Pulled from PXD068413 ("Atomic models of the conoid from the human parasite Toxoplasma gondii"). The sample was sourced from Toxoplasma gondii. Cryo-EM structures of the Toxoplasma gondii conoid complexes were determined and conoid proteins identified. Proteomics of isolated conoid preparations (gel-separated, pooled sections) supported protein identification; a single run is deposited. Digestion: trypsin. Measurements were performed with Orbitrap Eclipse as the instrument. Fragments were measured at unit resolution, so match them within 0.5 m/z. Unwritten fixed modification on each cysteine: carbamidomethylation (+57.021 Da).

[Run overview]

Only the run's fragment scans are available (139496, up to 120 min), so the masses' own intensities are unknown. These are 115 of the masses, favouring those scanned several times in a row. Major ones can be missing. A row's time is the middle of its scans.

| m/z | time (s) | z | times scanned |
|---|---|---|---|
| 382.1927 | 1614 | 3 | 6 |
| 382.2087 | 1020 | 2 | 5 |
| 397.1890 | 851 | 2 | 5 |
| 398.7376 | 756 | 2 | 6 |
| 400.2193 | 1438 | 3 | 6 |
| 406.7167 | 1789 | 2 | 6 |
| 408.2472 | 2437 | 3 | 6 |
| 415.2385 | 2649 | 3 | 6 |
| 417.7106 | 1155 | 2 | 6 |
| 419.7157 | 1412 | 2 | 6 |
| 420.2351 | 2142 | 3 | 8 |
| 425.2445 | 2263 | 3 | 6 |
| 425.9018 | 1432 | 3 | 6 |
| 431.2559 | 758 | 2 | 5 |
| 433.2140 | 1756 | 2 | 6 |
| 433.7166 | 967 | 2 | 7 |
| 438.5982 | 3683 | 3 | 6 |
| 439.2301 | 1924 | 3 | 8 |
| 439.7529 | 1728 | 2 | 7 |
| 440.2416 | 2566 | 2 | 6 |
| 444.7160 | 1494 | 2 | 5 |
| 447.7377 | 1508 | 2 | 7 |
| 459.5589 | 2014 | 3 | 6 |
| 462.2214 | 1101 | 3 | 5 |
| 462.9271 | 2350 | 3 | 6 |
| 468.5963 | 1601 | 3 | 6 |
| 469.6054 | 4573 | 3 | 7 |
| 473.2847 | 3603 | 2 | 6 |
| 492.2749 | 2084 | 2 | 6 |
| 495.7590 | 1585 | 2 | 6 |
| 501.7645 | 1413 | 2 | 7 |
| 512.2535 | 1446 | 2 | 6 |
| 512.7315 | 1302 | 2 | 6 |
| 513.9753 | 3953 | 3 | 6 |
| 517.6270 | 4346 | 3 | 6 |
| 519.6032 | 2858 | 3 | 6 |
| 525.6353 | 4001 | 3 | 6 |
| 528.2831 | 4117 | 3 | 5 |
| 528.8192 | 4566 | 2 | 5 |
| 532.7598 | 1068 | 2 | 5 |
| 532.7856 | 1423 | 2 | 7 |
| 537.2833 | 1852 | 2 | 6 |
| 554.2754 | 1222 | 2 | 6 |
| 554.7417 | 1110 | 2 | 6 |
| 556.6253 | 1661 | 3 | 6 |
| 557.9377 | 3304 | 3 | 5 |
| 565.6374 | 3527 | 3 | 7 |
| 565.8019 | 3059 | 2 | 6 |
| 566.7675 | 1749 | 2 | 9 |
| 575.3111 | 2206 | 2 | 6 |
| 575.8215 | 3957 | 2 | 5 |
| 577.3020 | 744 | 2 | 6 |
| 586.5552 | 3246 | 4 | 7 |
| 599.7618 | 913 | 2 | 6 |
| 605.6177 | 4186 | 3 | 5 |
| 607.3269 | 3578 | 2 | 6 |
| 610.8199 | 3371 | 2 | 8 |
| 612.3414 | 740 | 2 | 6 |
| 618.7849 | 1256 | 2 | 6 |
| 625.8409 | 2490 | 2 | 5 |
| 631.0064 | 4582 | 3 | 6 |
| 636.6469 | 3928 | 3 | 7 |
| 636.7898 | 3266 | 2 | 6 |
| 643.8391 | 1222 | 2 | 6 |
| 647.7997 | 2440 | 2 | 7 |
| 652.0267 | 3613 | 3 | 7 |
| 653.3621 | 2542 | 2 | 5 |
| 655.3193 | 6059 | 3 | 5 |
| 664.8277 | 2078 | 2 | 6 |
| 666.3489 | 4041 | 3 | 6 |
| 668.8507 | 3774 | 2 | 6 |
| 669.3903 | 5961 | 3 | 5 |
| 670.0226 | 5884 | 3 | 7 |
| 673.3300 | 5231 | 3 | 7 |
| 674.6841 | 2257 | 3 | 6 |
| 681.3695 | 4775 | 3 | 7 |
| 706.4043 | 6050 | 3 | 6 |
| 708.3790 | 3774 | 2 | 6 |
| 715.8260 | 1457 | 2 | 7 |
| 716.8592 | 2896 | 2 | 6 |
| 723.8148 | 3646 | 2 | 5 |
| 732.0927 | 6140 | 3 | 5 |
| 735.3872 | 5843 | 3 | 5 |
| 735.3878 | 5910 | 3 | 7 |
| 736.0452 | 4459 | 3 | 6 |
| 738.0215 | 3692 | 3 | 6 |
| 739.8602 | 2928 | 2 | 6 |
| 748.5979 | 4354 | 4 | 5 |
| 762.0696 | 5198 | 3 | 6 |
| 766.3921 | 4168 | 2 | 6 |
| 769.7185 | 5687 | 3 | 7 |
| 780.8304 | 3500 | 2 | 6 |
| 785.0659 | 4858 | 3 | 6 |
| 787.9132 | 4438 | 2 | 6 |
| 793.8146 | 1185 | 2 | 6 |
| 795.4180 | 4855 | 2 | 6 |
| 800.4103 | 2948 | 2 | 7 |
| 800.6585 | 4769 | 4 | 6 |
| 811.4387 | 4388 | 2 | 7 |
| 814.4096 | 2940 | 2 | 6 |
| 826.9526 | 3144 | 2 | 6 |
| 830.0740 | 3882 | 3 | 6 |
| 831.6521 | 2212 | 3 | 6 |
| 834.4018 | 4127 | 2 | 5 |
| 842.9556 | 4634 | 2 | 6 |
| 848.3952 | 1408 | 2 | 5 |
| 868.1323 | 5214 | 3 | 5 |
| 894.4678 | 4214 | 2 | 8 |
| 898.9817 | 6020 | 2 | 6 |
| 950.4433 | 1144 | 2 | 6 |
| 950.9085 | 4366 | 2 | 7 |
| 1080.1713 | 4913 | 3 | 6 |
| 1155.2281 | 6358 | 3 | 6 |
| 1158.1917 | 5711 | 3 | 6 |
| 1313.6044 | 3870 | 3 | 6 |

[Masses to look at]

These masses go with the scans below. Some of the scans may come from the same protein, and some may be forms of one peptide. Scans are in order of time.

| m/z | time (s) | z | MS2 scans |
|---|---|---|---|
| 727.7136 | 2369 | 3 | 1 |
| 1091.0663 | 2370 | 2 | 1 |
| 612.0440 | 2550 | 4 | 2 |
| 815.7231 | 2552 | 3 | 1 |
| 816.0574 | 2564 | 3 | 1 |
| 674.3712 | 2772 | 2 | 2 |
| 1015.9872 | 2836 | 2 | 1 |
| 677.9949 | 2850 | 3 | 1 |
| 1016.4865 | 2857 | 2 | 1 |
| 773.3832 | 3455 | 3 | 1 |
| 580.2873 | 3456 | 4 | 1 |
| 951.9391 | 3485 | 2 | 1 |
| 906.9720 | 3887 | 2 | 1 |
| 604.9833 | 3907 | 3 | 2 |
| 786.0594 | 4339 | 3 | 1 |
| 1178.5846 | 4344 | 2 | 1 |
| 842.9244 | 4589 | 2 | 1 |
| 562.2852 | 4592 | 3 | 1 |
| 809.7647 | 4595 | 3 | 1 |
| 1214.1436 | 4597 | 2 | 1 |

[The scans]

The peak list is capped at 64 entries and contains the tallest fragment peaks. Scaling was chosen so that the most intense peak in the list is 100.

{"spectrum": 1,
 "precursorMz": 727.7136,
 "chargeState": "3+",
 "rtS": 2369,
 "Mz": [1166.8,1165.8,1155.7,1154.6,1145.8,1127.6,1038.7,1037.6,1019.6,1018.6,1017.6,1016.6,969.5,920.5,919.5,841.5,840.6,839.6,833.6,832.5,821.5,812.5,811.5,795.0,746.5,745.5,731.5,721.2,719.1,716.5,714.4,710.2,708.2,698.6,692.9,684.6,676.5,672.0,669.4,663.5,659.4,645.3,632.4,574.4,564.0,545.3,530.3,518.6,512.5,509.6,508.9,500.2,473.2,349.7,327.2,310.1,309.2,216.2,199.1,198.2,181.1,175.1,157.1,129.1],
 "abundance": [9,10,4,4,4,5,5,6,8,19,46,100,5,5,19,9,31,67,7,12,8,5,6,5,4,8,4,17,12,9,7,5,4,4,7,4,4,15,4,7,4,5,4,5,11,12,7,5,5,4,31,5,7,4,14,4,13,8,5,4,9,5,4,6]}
Best match: KSAADGPVLPTQPSSSLNQGAR
Confidence in the match: firm
Alternatives: nothing close
From: Uncharacterized protein (TGRH88_042650, A0A7J6K060)
Marked peaks:
y10: 1016.6
b9: 839.6
y10 isotope: 1017.6
b9 isotope: 840.6
y10^2: 508.9
y9: 919.5
y13^2: 672.0
y8: 832.5
y5: 545.3
b15^2: 719.1
y11-H2O^2: 564.0
b12: 1165.8
b2 or y4^2: 216.2
b9-H2O: 821.5
y7: 745.5
b5: 473.2
b6: 530.3
y8 isotope: 833.6
a9: 811.5
b11: 1037.6
y9 isotope: 920.5
y1: 175.1
b12-H2O^2: 574.4
y7 isotope: 746.5
b2-H2O: 198.2

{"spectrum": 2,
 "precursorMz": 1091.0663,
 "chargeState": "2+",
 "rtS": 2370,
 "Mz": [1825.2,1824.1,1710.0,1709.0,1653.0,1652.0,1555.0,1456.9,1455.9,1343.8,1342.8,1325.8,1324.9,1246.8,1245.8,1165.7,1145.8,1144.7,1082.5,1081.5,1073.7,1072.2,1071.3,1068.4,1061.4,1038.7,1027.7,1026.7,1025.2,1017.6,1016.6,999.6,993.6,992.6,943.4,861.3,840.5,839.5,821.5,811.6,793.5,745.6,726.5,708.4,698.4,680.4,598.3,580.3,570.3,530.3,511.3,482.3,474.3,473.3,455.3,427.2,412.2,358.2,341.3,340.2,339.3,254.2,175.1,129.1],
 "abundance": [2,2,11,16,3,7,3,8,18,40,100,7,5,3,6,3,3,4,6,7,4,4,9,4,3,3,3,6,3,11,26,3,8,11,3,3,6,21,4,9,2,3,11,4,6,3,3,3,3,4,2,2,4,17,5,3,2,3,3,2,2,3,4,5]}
The same neutral mass as scan 1, at another charge and at about the same time. The peaks in common include scan 1's b5, b6, b9, b12, y1, y7 and y10.
Best match: KSAADGPVLPTQPSSSLNQGAR
Confidence in the match: firm
Alternatives: nothing close
From: Uncharacterized protein (TGRH88_042650, A0A7J6K060)
Marked peaks:
y13: 1342.8
y13 isotope: 1343.8
y10: 1016.6
b9: 839.5
y14: 1455.9
b5: 473.3
y17: 1709.0
y10 isotope: 1017.6
y17 isotope: 1710.0
b8: 726.5
a9: 811.6
y14 isotope: 1456.9
y13-NH3: 1325.8
y16: 1652.0
b9 isotope: 840.5
a8: 698.4
y13-H2O: 1324.9
b5-H2O: 455.3
b8-H2O: 708.4
b9-H2O: 821.5
y1: 175.1
y11: 1144.7
b6: 530.3
b5 isotope: 474.3
y16 isotope: 1653.0
b12: 1165.7
y10-NH3: 999.6
y15: 1555.0
y7: 745.6
b4-NH3: 341.3
y11 isotope: 1145.8
b4-H2O: 340.2
y18: 1824.1
y18 isotope: 1825.2

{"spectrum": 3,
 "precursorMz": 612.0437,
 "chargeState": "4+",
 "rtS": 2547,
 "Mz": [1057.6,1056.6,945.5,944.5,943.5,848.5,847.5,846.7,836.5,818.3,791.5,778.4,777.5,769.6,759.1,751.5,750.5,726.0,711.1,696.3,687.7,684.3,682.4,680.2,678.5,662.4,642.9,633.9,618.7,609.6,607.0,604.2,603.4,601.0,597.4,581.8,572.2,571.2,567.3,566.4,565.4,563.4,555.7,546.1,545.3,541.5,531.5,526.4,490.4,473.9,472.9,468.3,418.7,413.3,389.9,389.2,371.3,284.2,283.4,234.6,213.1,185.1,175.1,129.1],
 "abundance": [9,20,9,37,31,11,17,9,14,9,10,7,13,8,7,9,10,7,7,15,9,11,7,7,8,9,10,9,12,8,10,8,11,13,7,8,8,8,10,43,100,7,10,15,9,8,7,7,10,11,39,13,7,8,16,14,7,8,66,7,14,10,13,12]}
Best match: DGNKKGEDVEETAQPPFVEEAR
Confidence in the match: good
Alternatives: nothing close
From: Uncharacterized protein (TGRH88_042650, A0A7J6K060)
Marked peaks:
y8^2: 472.9
y8: 944.5
b9: 943.5
y7: 847.5
y1: 175.1
y21^3: 777.5
y5: 603.4
b12-H2O^2: 642.9
y6: 750.5
y12^2 or b13^2: 687.7
y8 isotope: 945.5

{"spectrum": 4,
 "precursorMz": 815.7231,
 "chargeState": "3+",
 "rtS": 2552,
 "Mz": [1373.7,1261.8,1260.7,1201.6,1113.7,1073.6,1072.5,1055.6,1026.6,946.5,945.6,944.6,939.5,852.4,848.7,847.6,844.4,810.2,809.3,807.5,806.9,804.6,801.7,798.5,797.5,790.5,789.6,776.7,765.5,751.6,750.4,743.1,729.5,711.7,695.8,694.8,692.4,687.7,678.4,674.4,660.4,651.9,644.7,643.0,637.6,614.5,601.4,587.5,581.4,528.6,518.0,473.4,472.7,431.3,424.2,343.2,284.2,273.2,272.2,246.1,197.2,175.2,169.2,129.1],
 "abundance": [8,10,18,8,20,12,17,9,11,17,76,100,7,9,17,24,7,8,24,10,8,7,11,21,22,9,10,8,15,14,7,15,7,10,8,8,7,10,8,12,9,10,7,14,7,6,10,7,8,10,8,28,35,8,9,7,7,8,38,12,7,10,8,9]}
Same neutral mass as scan 3, in a different charge state and at about the same time. Shared peaks include that scan's y1, y6, y7 and y8.
Best match: DGNKKGEDVEETAQPPFVEEAR
Confidence in the match: firm
Alternatives: nothing close
From: Uncharacterized protein (TGRH88_042650, A0A7J6K060)
Marked peaks:
y8: 944.6
y8 isotope: 945.6
b5^2: 272.2
y8^2 or b9^2: 472.7
y7: 847.6
y9 or b10: 1072.5
b12-H2O^2: 643.0
y2: 246.1
y14^2: 801.7
y12^2 or b13^2: 687.7
b11^2: 601.4
y1: 175.2
b12^2: 651.9
y7^2: 424.2
y9-NH3 or b10-NH3: 1055.6
b13-H2O^2 or y12-H2O^2: 678.4
b11: 1201.6
y12 or b13: 1373.7
b7: 729.5
b8: 844.4
y6: 750.4

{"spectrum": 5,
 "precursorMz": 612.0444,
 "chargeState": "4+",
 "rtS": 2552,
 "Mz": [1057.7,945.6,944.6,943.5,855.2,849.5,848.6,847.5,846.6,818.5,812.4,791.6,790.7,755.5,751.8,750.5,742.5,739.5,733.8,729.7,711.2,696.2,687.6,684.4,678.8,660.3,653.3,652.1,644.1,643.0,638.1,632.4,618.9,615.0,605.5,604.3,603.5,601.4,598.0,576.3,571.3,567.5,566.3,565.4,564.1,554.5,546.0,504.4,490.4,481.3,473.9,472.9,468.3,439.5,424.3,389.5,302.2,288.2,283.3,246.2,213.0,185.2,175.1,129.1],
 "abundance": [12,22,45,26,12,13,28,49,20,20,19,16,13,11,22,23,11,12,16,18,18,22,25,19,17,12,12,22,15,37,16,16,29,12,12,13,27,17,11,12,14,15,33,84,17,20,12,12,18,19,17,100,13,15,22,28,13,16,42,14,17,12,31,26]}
The same neutral mass as scan 4, in a different charge state and at about the same time. The peaks in common include that scan's b11^2, b12^2, y1, y2, y6, y7, y7^2 and y8.
Best match: DGNKKGEDVEETAQPPFVEEAR
Confidence in the match: firm
Alternatives: nothing close
From: Uncharacterized protein (TGRH88_042650, A0A7J6K060)
Marked peaks:
y7: 847.5
y8: 944.6
b12-H2O^2: 643.0
y1: 175.1
y5: 603.5
b9: 943.5
y12^2 or b13^2: 687.6
y6: 750.5
y8 isotope: 945.6
b12^2: 652.1
y7^2: 424.3
b11^2: 601.4
y2: 246.2
y5^2: 302.2
y5 isotope: 604.3
y4: 504.4

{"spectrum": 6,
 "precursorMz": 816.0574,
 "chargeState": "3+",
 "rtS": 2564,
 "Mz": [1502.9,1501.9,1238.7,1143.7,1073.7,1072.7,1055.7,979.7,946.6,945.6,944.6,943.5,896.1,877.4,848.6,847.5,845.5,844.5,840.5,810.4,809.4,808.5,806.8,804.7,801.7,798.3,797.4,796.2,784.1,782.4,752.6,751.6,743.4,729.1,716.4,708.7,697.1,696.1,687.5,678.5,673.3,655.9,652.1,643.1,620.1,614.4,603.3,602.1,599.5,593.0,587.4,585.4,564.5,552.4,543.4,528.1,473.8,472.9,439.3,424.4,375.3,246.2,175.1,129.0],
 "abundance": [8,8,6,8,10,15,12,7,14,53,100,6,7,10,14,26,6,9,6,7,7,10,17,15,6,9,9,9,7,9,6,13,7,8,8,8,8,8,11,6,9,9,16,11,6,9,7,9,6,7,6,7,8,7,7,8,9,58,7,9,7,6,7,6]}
Best match: DGNKKGEDVEETAQPPFVEEAR picked at isotope +1
Confidence in the match: firm
Alternatives: nothing close
From: Uncharacterized protein (TGRH88_042650, A0A7J6K060)
Marked peaks:
y8: 944.6
y8 isotope: 945.6
y7: 847.5
b12^2: 652.1
y9: 1072.7
b14^2: 751.6
y9-NH3 or b10-NH3: 1055.7
b12-H2O^2: 643.1
y12^2 or b13^2: 687.5
y9 isotope: 1073.7
y7^2: 424.4
b8: 844.5
y10: 1143.7
y13: 1502.9
b14: 1501.9
y3: 375.3
b5: 543.4
y1: 175.1
y5: 603.3
y5-H2O: 585.4
b9: 943.5
b8 isotope: 845.5
y14^2: 801.7
y2: 246.2

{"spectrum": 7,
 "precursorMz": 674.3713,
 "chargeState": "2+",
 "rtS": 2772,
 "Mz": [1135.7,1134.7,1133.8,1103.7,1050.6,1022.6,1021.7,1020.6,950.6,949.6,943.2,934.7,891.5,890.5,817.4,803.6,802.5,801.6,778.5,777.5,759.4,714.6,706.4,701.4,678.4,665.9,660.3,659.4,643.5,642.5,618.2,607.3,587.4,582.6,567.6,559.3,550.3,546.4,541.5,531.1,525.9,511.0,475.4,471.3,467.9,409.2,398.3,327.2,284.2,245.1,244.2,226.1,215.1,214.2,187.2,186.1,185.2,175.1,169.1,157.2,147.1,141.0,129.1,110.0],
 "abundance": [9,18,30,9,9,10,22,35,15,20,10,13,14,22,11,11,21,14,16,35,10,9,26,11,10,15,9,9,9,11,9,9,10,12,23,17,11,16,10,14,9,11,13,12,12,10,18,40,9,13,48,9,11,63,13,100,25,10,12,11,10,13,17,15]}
Best match: NVLAFTDDKVPK picked at isotope +1
Confidence in the match: firm
Alternatives: nothing close
From: Uncharacterized protein (TGRH88_042650, A0A7J6K060)
Marked peaks:
a2: 186.1
b2: 214.2
y2: 244.2
b3: 327.2
y9: 1020.6
y10: 1133.8
y10^2: 567.6
y9 isotope: 1021.7
y7: 802.5
y8: 949.6
b4: 398.3
y10 isotope: 1134.7
y1-H2O: 129.1
y8 isotope: 950.6
y8^2: 475.4
y4: 471.3
y7 isotope: 803.6
y6: 701.4
y9^2: 511.0
y1: 147.1
y2-H2O: 226.1
b10: 1103.7

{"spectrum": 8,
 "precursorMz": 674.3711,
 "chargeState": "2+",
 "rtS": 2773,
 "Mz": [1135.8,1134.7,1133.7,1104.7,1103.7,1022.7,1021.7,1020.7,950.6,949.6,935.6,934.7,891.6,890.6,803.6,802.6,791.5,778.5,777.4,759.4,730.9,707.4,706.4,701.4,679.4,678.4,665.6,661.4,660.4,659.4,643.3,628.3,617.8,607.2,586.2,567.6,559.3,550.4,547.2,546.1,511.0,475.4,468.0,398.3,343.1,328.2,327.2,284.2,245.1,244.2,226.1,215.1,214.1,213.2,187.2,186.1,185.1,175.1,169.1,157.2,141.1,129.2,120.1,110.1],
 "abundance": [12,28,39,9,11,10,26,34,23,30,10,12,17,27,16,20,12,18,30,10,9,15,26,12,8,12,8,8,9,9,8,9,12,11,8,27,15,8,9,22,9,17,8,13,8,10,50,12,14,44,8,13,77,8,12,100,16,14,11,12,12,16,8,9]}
Best match: NVLAFTDDKVPK picked at isotope +1
Confidence in the match: firm
Alternatives: nothing close
From: Uncharacterized protein (TGRH88_042650, A0A7J6K060)
Marked peaks:
a2: 186.1
b2: 214.1
b3: 327.2
y2: 244.2
y10: 1133.7
y9: 1020.7
y8: 949.6
y10 isotope: 1134.7
y10^2: 567.6
y9 isotope: 1021.7
y8 isotope: 950.6
y7: 802.6
y8^2: 475.4
y1-H2O: 129.2
b4: 398.3
y6: 701.4
b10: 1103.7
b10 isotope: 1104.7
y9^2: 511.0
y3: 343.1
y2-H2O: 226.1
F immonium: 120.1

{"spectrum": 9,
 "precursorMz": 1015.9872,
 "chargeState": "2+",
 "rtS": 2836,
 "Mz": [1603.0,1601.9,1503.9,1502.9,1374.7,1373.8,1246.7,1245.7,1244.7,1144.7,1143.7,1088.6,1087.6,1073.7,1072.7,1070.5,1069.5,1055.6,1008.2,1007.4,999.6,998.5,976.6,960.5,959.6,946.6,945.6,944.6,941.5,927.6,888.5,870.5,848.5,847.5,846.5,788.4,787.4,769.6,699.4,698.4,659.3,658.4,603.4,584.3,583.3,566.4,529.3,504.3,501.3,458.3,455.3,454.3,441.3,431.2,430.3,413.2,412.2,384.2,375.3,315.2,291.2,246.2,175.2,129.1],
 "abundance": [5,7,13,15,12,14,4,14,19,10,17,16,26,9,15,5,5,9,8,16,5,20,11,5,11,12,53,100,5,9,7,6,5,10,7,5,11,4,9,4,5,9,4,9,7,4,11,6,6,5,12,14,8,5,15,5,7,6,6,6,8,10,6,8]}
Against scan 3, the neutral mass is about 414.19 Da lighter. Shared peaks include scan 3's y1, y5, y7 and y8. Moved by the same mass: scan 3's b9 to 529.3 (b5 here).
Best match: KGEDVEETAQPPFVEEAR
Confidence in the match: firm
Alternatives: nothing close
From: Uncharacterized protein (TGRH88_042650, A0A7J6K060)
Marked peaks:
y8: 944.6
y8 isotope: 945.6
b10: 1087.6
y11: 1244.7
y10: 1143.7
b10 isotope: 1088.6
p-H2O^2: 1007.4
y13: 1502.9
y9: 1072.7
b4: 430.3
y11 isotope: 1245.7
y12: 1373.8
y13 isotope: 1503.9
y12 isotope: 1374.7
b5: 529.3
b7: 787.4
b9: 959.6
y2: 246.2
y7: 847.5
y10 isotope: 1144.7
b6: 658.4
y9 isotope: 1073.7
y9-NH3: 1055.6
y8-NH3: 927.6
b4-H2O: 412.2
b8: 888.5
y14: 1601.9
b3: 315.2
a5: 501.3
y1: 175.2
y3: 375.3
b8-H2O: 870.5
y4: 504.3
b10-NH3: 1070.5
b9 isotope: 960.5
y14 isotope: 1603.0
b9-H2O: 941.5
y7 isotope: 848.5
b7 isotope: 788.4
b6 isotope: 659.3
b4 isotope: 431.2
b10-H2O: 1069.5
y5: 603.4

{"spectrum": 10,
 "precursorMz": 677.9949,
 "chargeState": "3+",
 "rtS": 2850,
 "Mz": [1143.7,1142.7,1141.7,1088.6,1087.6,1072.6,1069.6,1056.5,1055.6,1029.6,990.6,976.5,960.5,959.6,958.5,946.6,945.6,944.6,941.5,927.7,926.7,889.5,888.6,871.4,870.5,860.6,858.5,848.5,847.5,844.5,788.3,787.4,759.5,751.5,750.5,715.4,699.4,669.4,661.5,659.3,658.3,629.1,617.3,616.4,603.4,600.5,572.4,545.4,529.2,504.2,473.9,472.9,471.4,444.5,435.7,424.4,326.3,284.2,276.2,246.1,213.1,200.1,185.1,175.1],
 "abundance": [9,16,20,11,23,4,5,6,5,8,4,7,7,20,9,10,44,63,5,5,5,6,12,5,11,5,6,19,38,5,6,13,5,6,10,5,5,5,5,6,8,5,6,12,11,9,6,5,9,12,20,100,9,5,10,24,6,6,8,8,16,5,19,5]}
Best match: KGEDVEETAQPPFVEEAR picked at isotope +1
Confidence in the match: firm
Alternatives: nothing close
From: Uncharacterized protein (TGRH88_042650, A0A7J6K060)
Marked peaks:
y8^2: 472.9
y8: 944.6
y8 isotope: 945.6
y7: 847.5
y7^2: 424.4
b10: 1087.6
b9: 959.6
y7 isotope: 848.5
b7: 787.4
b8: 888.6
y4: 504.2
y5: 603.4
b8-H2O: 870.5
b10 isotope: 1088.6
y6: 750.5
b9-H2O^2: 471.4
b6: 658.3
y2: 246.1
b9 isotope: 960.5
y6 isotope: 751.5
b8 isotope: 889.5
y10^2: 572.4
b7 isotope: 788.3
b9-H2O: 941.5
b10-H2O: 1069.6
y9-NH3: 1055.6
y1: 175.1
y9: 1072.6

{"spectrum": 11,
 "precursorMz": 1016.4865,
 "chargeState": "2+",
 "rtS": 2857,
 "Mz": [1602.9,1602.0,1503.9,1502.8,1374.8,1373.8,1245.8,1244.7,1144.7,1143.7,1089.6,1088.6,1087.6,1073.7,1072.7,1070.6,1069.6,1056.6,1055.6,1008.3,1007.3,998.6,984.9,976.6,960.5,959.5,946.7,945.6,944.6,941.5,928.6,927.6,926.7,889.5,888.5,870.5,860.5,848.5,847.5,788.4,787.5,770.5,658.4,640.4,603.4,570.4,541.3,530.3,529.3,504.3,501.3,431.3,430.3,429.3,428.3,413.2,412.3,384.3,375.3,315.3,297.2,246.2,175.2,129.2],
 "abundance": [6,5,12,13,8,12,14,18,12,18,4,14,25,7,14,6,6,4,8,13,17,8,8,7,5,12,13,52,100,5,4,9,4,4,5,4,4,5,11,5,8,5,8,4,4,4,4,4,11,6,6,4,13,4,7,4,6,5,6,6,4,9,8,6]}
Best match: KGEDVEETAQPPFVEEAR picked at isotope +1
Confidence in the match: firm
Alternatives: nothing close
From: Uncharacterized protein (TGRH88_042650, A0A7J6K060)
Marked peaks:
y8: 944.6
y8 isotope: 945.6
b10: 1087.6
y11: 1244.7
y10: 1143.7
p-H2O^2: 1007.3
y9: 1072.7
y11 isotope: 1245.8
b10 isotope: 1088.6
y13: 1502.8
b4: 430.3
y13 isotope: 1503.9
y12: 1373.8
y10 isotope: 1144.7
b9: 959.5
y7: 847.5
b5: 529.3
y2: 246.2
y8-NH3: 927.6
y9-NH3: 1055.6
b6: 658.4
y12 isotope: 1374.8
b7: 787.5
y1: 175.2
y9 isotope: 1073.7
b10-NH3: 1070.6
b4-H2O: 412.3
a5: 501.3
b3: 315.3
y14 isotope: 1602.9
y3: 375.3
y4: 504.3
b10-H2O: 1069.6
b8: 888.5
y14: 1602.0
b9 isotope: 960.5
b7-NH3: 770.5
y7 isotope: 848.5
b9-H2O: 941.5
a8: 860.5
y8-H2O: 926.7
y8-NH3 isotope: 928.6
y5: 603.4
b3-H2O: 297.2
b6-H2O: 640.4
b4 isotope: 431.3
b8 isotope: 889.5
y9-NH3 isotope: 1056.6
b5 isotope: 530.3
b8-H2O: 870.5

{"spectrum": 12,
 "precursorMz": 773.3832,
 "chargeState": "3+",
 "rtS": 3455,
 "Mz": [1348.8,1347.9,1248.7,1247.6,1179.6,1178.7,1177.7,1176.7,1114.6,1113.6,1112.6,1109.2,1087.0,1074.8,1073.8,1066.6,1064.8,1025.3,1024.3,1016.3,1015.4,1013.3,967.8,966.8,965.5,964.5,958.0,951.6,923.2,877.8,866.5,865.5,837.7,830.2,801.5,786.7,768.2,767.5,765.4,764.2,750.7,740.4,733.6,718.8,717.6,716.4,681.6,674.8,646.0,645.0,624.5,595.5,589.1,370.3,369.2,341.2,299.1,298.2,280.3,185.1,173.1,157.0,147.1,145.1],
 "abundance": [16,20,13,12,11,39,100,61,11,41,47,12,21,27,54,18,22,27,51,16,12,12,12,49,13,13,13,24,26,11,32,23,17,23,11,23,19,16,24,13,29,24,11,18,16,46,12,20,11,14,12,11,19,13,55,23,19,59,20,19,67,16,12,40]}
Best match: TAVDSDASHSPLATESLRDAFK
Confidence in the match: firm
Alternatives: nothing close
From: Uncharacterized protein (TGRH88_042650, A0A7J6K060)
Marked peaks:
b2: 173.1
b4-H2O: 369.2
y20^2: 1073.8
y19^2: 1024.3
y18^2: 966.8
y20^3: 716.4
a2: 145.1
b9-H2O: 866.5
y17^2: 923.2
y16^2: 865.5
y14^2: 786.7
y15^2: 830.2
y12: 1347.9
y12^2: 674.8
b6: 589.1
y9: 1066.6
p-H2O^3: 767.5
y12 isotope: 1348.8
y18^3: 645.0
b4-H2O isotope: 370.3
y1: 147.1
b20^2: 1013.3
y21^2: 1109.2

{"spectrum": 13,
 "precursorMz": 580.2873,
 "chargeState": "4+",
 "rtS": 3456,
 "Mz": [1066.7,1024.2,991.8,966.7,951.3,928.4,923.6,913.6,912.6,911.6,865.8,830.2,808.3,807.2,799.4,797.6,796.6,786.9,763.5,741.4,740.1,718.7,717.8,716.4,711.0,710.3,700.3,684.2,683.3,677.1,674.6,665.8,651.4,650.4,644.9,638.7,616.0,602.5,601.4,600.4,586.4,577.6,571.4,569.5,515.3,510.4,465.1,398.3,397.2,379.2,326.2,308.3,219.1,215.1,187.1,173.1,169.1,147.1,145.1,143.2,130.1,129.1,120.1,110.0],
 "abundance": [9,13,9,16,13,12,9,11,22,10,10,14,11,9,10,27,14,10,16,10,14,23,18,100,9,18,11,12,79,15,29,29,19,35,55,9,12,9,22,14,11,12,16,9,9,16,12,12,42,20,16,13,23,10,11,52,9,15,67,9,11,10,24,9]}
The same neutral mass as scan 12, at another charge and at about the same time. Recurring here: scan 12's y9, y12^2, y15^2, y16^2, y18^2, y18^3, y19^2 and y20^3.
Best match: TAVDSDASHSPLATESLRDAFK
Confidence in the match: firm
Alternatives: nothing close
From: Uncharacterized protein (TGRH88_042650, A0A7J6K060)
Marked peaks:
y20^3: 716.4
y19^3: 683.3
a2: 145.1
y18^3: 644.9
b2: 173.1
y12^2: 674.6
F immonium: 120.1
y13^2: 717.8
y18^2: 966.7
y1: 147.1
y15^2: 830.2
y19^2: 1024.2
y16^3: 577.6
y16^2: 865.8
y1-H2O: 129.1
H immonium: 110.0
y10^2: 569.5
y9: 1066.7

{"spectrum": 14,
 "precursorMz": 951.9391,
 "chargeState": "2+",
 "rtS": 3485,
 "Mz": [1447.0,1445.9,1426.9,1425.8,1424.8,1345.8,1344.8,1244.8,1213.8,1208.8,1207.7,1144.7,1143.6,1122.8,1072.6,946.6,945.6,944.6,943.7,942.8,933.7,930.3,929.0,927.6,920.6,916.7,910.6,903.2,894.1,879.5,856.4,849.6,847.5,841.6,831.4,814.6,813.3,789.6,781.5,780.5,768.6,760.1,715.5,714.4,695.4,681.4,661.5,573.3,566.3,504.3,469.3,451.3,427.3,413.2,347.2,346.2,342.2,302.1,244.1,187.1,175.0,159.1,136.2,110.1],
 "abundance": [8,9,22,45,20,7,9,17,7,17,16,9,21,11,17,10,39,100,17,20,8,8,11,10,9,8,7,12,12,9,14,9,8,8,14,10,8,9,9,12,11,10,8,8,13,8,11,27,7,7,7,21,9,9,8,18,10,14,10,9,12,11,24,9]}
Relative to scan 9, this peptide measures about 128.10 Da lighter. Shared peaks include scan 9's y1, y4, y7, y8, y9, y10 and y11. Shifted by that mass: scan 9's b3 to 187.1 (b2 here), b4 to 302.1 (b3 here), b9 to 831.4 (b8 here).
Best match: GEDVEETAQPPFVEEAR
Confidence in the match: firm
Alternatives: nothing close
From: Uncharacterized protein (TGRH88_042650, A0A7J6K060)
Marked peaks:
y8: 944.6
y8 isotope: 945.6
y10: 1143.6
y11: 1244.8
y9: 1072.6
b3: 302.1
b8: 831.4
y1: 175.0
a2: 159.1
b2: 187.1
y10 isotope: 1144.7
y7: 847.5
b8-H2O: 813.3
y4: 504.3

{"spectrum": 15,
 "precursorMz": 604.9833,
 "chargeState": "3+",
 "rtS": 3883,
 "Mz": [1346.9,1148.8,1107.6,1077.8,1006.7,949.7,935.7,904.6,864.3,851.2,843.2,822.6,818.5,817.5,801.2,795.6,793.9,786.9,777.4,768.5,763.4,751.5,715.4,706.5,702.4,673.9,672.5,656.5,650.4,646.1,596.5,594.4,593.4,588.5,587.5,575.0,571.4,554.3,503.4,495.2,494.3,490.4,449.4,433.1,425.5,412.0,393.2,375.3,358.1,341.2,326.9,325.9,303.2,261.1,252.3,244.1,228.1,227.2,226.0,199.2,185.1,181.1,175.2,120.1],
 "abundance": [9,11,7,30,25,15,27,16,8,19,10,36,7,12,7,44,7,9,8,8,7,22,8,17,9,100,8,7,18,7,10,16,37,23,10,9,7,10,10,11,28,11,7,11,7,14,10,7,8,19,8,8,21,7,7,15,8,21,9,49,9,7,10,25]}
Best match: KM[Oxidation]VQM[Oxidation]LTDQIVTAFR
Confidence in the match: firm
Alternatives: nothing close
From: Uncharacterized protein (TGRH88_042650, A0A7J6K060)
Marked peaks:
y5: 593.4
y4: 494.3
F immonium: 120.1
b5: 650.4
y6: 706.5
y5 isotope: 594.4
y8: 949.7
y7-NH3: 817.5
b8^2: 490.4
b7^2: 433.1
y4 isotope: 495.2
b4: 503.4
y14^2: 843.2
y1: 175.2
y3: 393.2
b9^2: 554.3
b5^2: 325.9
b3-NH3: 358.1
b7: 864.3
y7-NH3 isotope: 818.5
b9: 1107.6
b4^2: 252.3
b6: 763.4

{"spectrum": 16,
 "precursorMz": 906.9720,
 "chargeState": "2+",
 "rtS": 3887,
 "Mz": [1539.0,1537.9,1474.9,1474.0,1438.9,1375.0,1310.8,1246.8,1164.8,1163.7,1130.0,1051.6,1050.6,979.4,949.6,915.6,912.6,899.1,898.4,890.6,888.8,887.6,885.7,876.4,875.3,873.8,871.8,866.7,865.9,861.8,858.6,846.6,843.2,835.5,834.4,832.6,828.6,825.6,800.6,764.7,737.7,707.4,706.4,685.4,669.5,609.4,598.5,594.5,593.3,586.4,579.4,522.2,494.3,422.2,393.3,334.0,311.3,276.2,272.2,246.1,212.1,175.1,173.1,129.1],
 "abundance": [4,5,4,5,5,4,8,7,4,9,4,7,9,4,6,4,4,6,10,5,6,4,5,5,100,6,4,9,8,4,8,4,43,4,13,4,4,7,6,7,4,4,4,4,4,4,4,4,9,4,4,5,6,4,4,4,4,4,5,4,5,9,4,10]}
Same neutral mass as scan 15, in a different charge state and at about the same time. Shared peaks include scan 15's y1, y3, y4, y5, y6, y8 and y14^2.
Best match: KM[Oxidation]VQM[Oxidation]LTDQIVTAFR
Confidence in the match: firm
Alternatives: nothing close
From: Uncharacterized protein (TGRH88_042650, A0A7J6K060)
Marked peaks:
y14^2: 843.2
y7: 834.4
y5: 593.3
y9: 1050.6
y1: 175.1
y10: 1163.7
y11: 1310.8
y9 isotope: 1051.6
y8: 949.6
y4: 494.3
y13: 1537.9
y12: 1438.9
b7-H2O: 846.6
b8: 979.4
y5 isotope: 594.5
y7 isotope: 835.5
y10 isotope: 1164.8
y13 isotope: 1539.0
b2: 276.2
y3: 393.3
y6: 706.4

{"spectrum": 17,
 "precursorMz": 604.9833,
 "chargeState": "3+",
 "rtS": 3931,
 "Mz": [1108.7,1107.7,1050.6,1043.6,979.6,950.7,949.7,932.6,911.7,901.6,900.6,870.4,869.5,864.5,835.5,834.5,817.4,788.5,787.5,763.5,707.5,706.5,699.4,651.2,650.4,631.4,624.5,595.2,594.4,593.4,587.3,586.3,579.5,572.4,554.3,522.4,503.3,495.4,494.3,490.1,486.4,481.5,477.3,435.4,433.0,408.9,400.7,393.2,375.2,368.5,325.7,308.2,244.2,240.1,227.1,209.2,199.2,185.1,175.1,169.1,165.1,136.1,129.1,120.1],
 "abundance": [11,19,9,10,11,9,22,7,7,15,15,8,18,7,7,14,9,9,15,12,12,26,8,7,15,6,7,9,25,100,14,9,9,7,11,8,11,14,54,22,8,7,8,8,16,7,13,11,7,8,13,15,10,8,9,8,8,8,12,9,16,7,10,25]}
The same precursor as scan 15. Shared peaks include scan 15's b9, b9^2, y1, y3, y4, y5, y6 and y8.
Best match: KM[Oxidation]VQM[Oxidation]LTDQIVTAFR
Confidence in the match: firm
Alternatives: nothing close
From: Uncharacterized protein (TGRH88_042650, A0A7J6K060)
Marked peaks:
y5: 593.4
y4: 494.3
y6: 706.5
y5 isotope: 594.4
F immonium: 120.1
y8: 949.7
b9: 1107.7
b7^2: 433.0
b5: 650.4
y7: 834.5
y4 isotope: 495.4
b5^2: 325.7
b6: 763.5
y6 isotope: 707.5
y1: 175.1
y3: 393.2
b9^2: 554.3
b8: 979.6
b9 isotope: 1108.7
b4: 503.3
y8 isotope: 950.7
y9: 1050.6
b4-NH3: 486.4
y4-NH3: 477.3
y8-NH3: 932.6
b7: 864.5
y7 isotope: 835.5
b5 isotope: 651.2
b8-H2O^2: 481.5
y7-H2O^2: 408.9

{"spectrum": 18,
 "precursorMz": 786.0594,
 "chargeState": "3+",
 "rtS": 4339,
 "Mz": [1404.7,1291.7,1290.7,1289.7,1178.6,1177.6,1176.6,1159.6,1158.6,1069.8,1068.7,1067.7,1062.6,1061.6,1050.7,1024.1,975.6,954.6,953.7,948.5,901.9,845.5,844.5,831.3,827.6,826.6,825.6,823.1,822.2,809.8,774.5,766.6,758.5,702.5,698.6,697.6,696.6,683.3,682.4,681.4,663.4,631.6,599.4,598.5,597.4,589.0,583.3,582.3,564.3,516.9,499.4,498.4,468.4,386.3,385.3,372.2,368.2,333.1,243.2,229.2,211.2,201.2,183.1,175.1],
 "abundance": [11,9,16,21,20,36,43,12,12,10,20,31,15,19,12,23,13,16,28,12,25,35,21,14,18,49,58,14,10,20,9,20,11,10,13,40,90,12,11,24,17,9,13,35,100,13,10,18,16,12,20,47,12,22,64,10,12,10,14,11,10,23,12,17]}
Best match: EVSEHVYGCDINQEVVLPLR
Confidence in the match: firm
Alternatives: nothing close
From: Uncharacterized protein (TGRH88_042650, A0A7J6K060)
Marked peaks:
y5: 597.4
y6: 696.6
y3: 385.3
y7: 825.6
y4: 498.4
b10: 1176.6
y6 isotope: 697.6
b10 isotope: 1177.6
y5 isotope: 598.5
y9: 1067.7
y8: 953.7
b6: 681.4
a2: 201.2
y3 isotope: 386.3
b7: 844.5
b11: 1289.7
b13^2: 766.6
y4 isotope: 499.4
y9 isotope: 1068.7
b9: 1061.6
b5: 582.3
y1: 175.1
b6-H2O: 663.4
y8 isotope: 954.6
b11 isotope: 1290.7
b5-H2O: 564.3
b9 isotope: 1062.6
b10^2: 589.0
y9-NH3: 1050.7
b10-H2O: 1158.6
b2: 229.2
b6 isotope: 682.4
b2-H2O: 211.2
b14-H2O^2: 822.2
b12^2: 702.5

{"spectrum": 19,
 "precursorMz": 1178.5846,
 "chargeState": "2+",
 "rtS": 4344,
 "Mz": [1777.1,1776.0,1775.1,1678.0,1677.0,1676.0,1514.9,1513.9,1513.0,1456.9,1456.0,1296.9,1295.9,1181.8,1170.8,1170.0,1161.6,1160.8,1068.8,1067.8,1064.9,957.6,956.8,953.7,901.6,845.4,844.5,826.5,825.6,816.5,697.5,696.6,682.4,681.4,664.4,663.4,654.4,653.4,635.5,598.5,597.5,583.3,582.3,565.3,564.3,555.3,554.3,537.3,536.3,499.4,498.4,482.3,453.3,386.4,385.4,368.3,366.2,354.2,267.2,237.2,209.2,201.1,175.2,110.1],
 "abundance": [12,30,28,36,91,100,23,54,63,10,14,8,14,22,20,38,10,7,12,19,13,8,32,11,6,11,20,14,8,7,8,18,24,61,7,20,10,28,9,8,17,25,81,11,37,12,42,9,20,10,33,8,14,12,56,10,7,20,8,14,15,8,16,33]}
Same neutral mass as scan 18, at another charge and at about the same time. Recurring here: scan 18's y1, y3, y4, y5, y6, y7, y8 and y9.
Best match: EVSEHVYGCDINQEVVLPLR
Confidence in the match: firm
Alternatives: nothing close
From: Uncharacterized protein (TGRH88_042650, A0A7J6K060)
Marked peaks:
y14: 1676.0
y14 isotope: 1677.0
b5: 582.3
y13: 1513.0
b6: 681.4
y3: 385.4
y13 isotope: 1513.9
a5: 554.3
p-H2O^2: 1170.0
b5-H2O: 564.3
y4: 498.4
H immonium: 110.1
y16^2: 956.8
y15 isotope: 1776.0
y15: 1775.1
a6: 653.4
b5 isotope: 583.3
b6 isotope: 682.4
b6-H2O: 663.4
b7: 844.5
y9: 1067.8
y6: 696.6
y5: 597.5
y1: 175.2
y11: 1295.9
b7-H2O: 826.5
y12: 1456.0
y18^2: 1064.9
y3 isotope: 386.4
y9 isotope: 1068.8
b5-H2O isotope: 565.3
y8: 953.7
b7 isotope: 845.4
y3-NH3: 368.3
y4 isotope: 499.4
y12 isotope: 1456.9
y11 isotope: 1296.9
y5 isotope: 598.5
y6 isotope: 697.5
y7: 825.6
a2: 201.1
a7: 816.5
b8: 901.6

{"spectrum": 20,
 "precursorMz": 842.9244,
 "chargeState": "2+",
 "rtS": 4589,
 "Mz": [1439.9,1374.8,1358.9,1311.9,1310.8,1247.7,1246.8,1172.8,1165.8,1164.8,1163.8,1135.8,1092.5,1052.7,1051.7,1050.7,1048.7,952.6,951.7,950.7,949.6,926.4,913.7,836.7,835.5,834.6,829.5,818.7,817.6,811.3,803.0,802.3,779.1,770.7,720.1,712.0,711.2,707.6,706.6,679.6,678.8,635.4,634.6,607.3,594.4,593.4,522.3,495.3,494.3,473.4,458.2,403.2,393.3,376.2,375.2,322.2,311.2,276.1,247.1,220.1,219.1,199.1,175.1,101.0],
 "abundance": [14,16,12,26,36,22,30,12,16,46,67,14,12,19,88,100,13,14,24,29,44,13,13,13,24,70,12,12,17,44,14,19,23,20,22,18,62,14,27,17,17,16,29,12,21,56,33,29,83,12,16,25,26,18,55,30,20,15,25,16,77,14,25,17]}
Against scan 15, the neutral mass is about 128.09 Da lighter. Recurring here: that scan's y1, y3, y4, y5, y6 and y8. Moved by the same mass: that scan's b4 to 375.2 (b3 here), b5 to 522.3 (b4 here).
Best match: M[Oxidation]VQM[Oxidation]LTDQIVTAFR
Confidence in the match: firm
Alternatives: nothing close
From: Uncharacterized protein (TGRH88_042650, A0A7J6K060)
Marked peaks:
y9: 1050.7
y4: 494.3
a2: 219.1
y7: 834.6
y10: 1163.8
y5: 593.4
b3: 375.2
y10 isotope: 1164.8
y8: 949.6
y11: 1310.8
b4: 522.3
y2: 322.2
y8 isotope: 950.7
y4 isotope: 495.3
y6: 706.6
y3: 393.3
y11 isotope: 1311.9
b2: 247.1
y1: 175.1
y7 isotope: 835.5
y12^2: 720.1
y5 isotope: 594.4
b3 isotope: 376.2
y6 isotope: 707.6
b9: 1092.5
a5: 607.3

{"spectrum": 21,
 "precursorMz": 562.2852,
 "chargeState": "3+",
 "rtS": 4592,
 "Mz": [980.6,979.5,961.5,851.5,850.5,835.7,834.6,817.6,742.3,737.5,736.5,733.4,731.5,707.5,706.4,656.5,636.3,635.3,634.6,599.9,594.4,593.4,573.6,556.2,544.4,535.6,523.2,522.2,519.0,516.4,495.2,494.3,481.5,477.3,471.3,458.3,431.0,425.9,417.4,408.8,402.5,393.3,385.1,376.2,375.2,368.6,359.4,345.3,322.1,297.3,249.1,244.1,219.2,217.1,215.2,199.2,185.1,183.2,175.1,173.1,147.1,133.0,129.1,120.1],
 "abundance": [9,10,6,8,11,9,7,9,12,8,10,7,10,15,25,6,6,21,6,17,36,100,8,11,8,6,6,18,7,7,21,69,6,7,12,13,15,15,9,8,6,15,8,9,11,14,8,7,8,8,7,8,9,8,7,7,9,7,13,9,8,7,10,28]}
Same neutral mass as scan 20, at another charge and at about the same time. Recurring here: that scan's b4, y1, y2, y3, y4, y5, y6 and y7.
Best match: M[Oxidation]VQM[Oxidation]LTDQIVTAFR
Confidence in the match: firm
Alternatives: nothing close
From: Uncharacterized protein (TGRH88_042650, A0A7J6K060)
Marked peaks:
y5: 593.4
y4: 494.3
y5 isotope: 594.4
F immonium: 120.1
y6: 706.4
y4 isotope: 495.2
b5: 635.3
b4: 522.2
y3: 393.3
y6 isotope: 707.5
y1: 175.1
b3: 375.2
b8: 979.5
b6: 736.5
a2: 219.2
y2: 322.1
y5^2: 297.3
y4-NH3: 477.3
y7: 834.6
b5 isotope: 636.3
b8-H2O^2: 481.5
b4 isotope: 523.2
b8-H2O: 961.5

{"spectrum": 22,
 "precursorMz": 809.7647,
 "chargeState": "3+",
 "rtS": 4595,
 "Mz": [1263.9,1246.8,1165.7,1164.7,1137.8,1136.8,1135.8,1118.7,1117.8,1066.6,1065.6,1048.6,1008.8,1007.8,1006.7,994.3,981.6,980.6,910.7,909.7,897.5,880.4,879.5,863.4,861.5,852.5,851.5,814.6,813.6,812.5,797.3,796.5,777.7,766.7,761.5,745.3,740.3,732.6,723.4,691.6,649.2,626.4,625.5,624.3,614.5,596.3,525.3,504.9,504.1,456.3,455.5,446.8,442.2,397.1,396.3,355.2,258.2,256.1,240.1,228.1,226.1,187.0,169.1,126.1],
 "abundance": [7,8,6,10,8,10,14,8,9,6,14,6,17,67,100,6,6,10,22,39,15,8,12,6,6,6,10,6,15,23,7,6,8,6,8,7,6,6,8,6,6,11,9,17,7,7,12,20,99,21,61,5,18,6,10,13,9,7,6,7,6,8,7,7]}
Best match: ADSPAPQETPAVQEPPPTLLLGAK
Confidence in the match: firm
Alternatives: nothing close
From: Uncharacterized protein (TGRH88_042650, A0A7J6K060)
Marked peaks:
y10: 1006.7
y10^2: 504.1
y10 isotope: 1007.8
y9^2: 455.5
y9: 909.7
y8: 812.5
y9 isotope: 910.7
b5: 442.2
y8 isotope: 813.6
b9: 897.5
y11: 1135.8
b11: 1065.6
b9-H2O: 879.5
b12: 1164.7
y11 isotope: 1136.8
y11-H2O: 1117.8
y3-NH3: 258.2
y12-NH3: 1246.8
b2: 187.0
y6: 614.5
b2-H2O: 169.1
y12: 1263.9
b8: 796.5
b11 isotope: 1066.6
b11-NH3: 1048.6
b12 isotope: 1165.7

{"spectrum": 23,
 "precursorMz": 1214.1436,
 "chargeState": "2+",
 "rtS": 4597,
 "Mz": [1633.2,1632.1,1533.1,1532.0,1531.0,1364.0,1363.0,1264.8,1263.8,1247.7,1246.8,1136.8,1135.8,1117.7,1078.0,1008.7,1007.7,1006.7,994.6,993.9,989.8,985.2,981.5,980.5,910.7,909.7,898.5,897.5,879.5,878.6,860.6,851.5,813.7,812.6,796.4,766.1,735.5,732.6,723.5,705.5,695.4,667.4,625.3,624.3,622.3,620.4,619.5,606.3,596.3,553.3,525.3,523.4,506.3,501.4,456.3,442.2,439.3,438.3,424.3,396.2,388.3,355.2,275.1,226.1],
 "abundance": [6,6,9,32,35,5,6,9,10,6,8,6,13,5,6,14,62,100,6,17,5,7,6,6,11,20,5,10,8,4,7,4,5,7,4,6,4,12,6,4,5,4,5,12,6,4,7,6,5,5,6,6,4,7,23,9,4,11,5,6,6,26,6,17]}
Same neutral mass as scan 22, at another charge and at about the same time. Recurring here: that scan's b5, b8, b9, y8, y9, y10, y11 and y12.
Best match: ADSPAPQETPAVQEPPPTLLLGAK
Confidence in the match: firm
Alternatives: nothing close
From: Uncharacterized protein (TGRH88_042650, A0A7J6K060)
Marked peaks:
y10: 1006.7
y10 isotope: 1007.7
y15: 1531.0
y15 isotope: 1532.0
y9: 909.7
y19^2: 993.9
y11: 1135.8
y9 isotope: 910.7
y12: 1263.8
b9: 897.5
y12 isotope: 1264.8
b5: 442.2
y12-NH3: 1246.8
b9-H2O: 879.5
y8: 812.6
y5: 501.4
y4: 388.3
y12-NH3 isotope: 1247.7
y3: 275.1
y16: 1632.1
y15^2: 766.1
y13: 1363.0
b10: 994.6
y16 isotope: 1633.2
y11 isotope: 1136.8
y13 isotope: 1364.0
b9 isotope: 898.5
b5-H2O: 424.3
y11-H2O: 1117.7
b8: 796.4
b7: 667.4

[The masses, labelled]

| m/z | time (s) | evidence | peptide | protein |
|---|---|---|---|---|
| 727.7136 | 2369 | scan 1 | KSAADGPVLPTQPSSSLNQGAR | Uncharacterized protein (A0A7J6K060) |
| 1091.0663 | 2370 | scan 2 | KSAADGPVLPTQPSSSLNQGAR | Uncharacterized protein (A0A7J6K060) |
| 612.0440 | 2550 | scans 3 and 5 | DGNKKGEDVEETAQPPFVEEAR | Uncharacterized protein (A0A7J6K060) |
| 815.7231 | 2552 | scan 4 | DGNKKGEDVEETAQPPFVEEAR | Uncharacterized protein (A0A7J6K060) |
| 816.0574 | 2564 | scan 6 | DGNKKGEDVEETAQPPFVEEAR picked at isotope +1 | Uncharacterized protein (A0A7J6K060) |
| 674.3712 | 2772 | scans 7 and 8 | NVLAFTDDKVPK picked at isotope +1 | Uncharacterized protein (A0A7J6K060) |
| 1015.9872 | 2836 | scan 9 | KGEDVEETAQPPFVEEAR | Uncharacterized protein (A0A7J6K060) |
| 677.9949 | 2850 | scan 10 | KGEDVEETAQPPFVEEAR picked at isotope +1 | Uncharacterized protein (A0A7J6K060) |
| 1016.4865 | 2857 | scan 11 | KGEDVEETAQPPFVEEAR picked at isotope +1 | Uncharacterized protein (A0A7J6K060) |
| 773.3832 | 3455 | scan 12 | TAVDSDASHSPLATESLRDAFK | Uncharacterized protein (A0A7J6K060) |
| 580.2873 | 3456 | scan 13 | TAVDSDASHSPLATESLRDAFK | Uncharacterized protein (A0A7J6K060) |
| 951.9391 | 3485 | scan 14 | GEDVEETAQPPFVEEAR | Uncharacterized protein (A0A7J6K060) |
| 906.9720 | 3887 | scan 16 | KM[Oxidation]VQM[Oxidation]LTDQIVTAFR | Uncharacterized protein (A0A7J6K060) |
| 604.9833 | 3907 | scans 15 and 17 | KM[Oxidation]VQM[Oxidation]LTDQIVTAFR | Uncharacterized protein (A0A7J6K060) |
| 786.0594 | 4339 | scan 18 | EVSEHVYGCDINQEVVLPLR | Uncharacterized protein (A0A7J6K060) |
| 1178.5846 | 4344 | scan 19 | EVSEHVYGCDINQEVVLPLR | Uncharacterized protein (A0A7J6K060) |
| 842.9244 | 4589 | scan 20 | M[Oxidation]VQM[Oxidation]LTDQIVTAFR | Uncharacterized protein (A0A7J6K060) |
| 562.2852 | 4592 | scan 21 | M[Oxidation]VQM[Oxidation]LTDQIVTAFR | Uncharacterized protein (A0A7J6K060) |
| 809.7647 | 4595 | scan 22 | ADSPAPQETPAVQEPPPTLLLGAK | Uncharacterized protein (A0A7J6K060) |
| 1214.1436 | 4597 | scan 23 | ADSPAPQETPAVQEPPPTLLLGAK | Uncharacterized protein (A0A7J6K060) |

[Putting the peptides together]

- Scans 1, 2, 3, 4, 5, 6, 7, 8, 9, 10, 11, 12, 13, 14, 15, 16, 17, 18, 19, 20, 21, 22 and 23: 10 peptides of Uncharacterized protein (TGRH88_042650, A0A7J6K060). These scans cover residues 1514-1535, 1550-1571, 1576-1614, 1636-1647, 1678-1697 and 1779-1800 of its 2034 residues.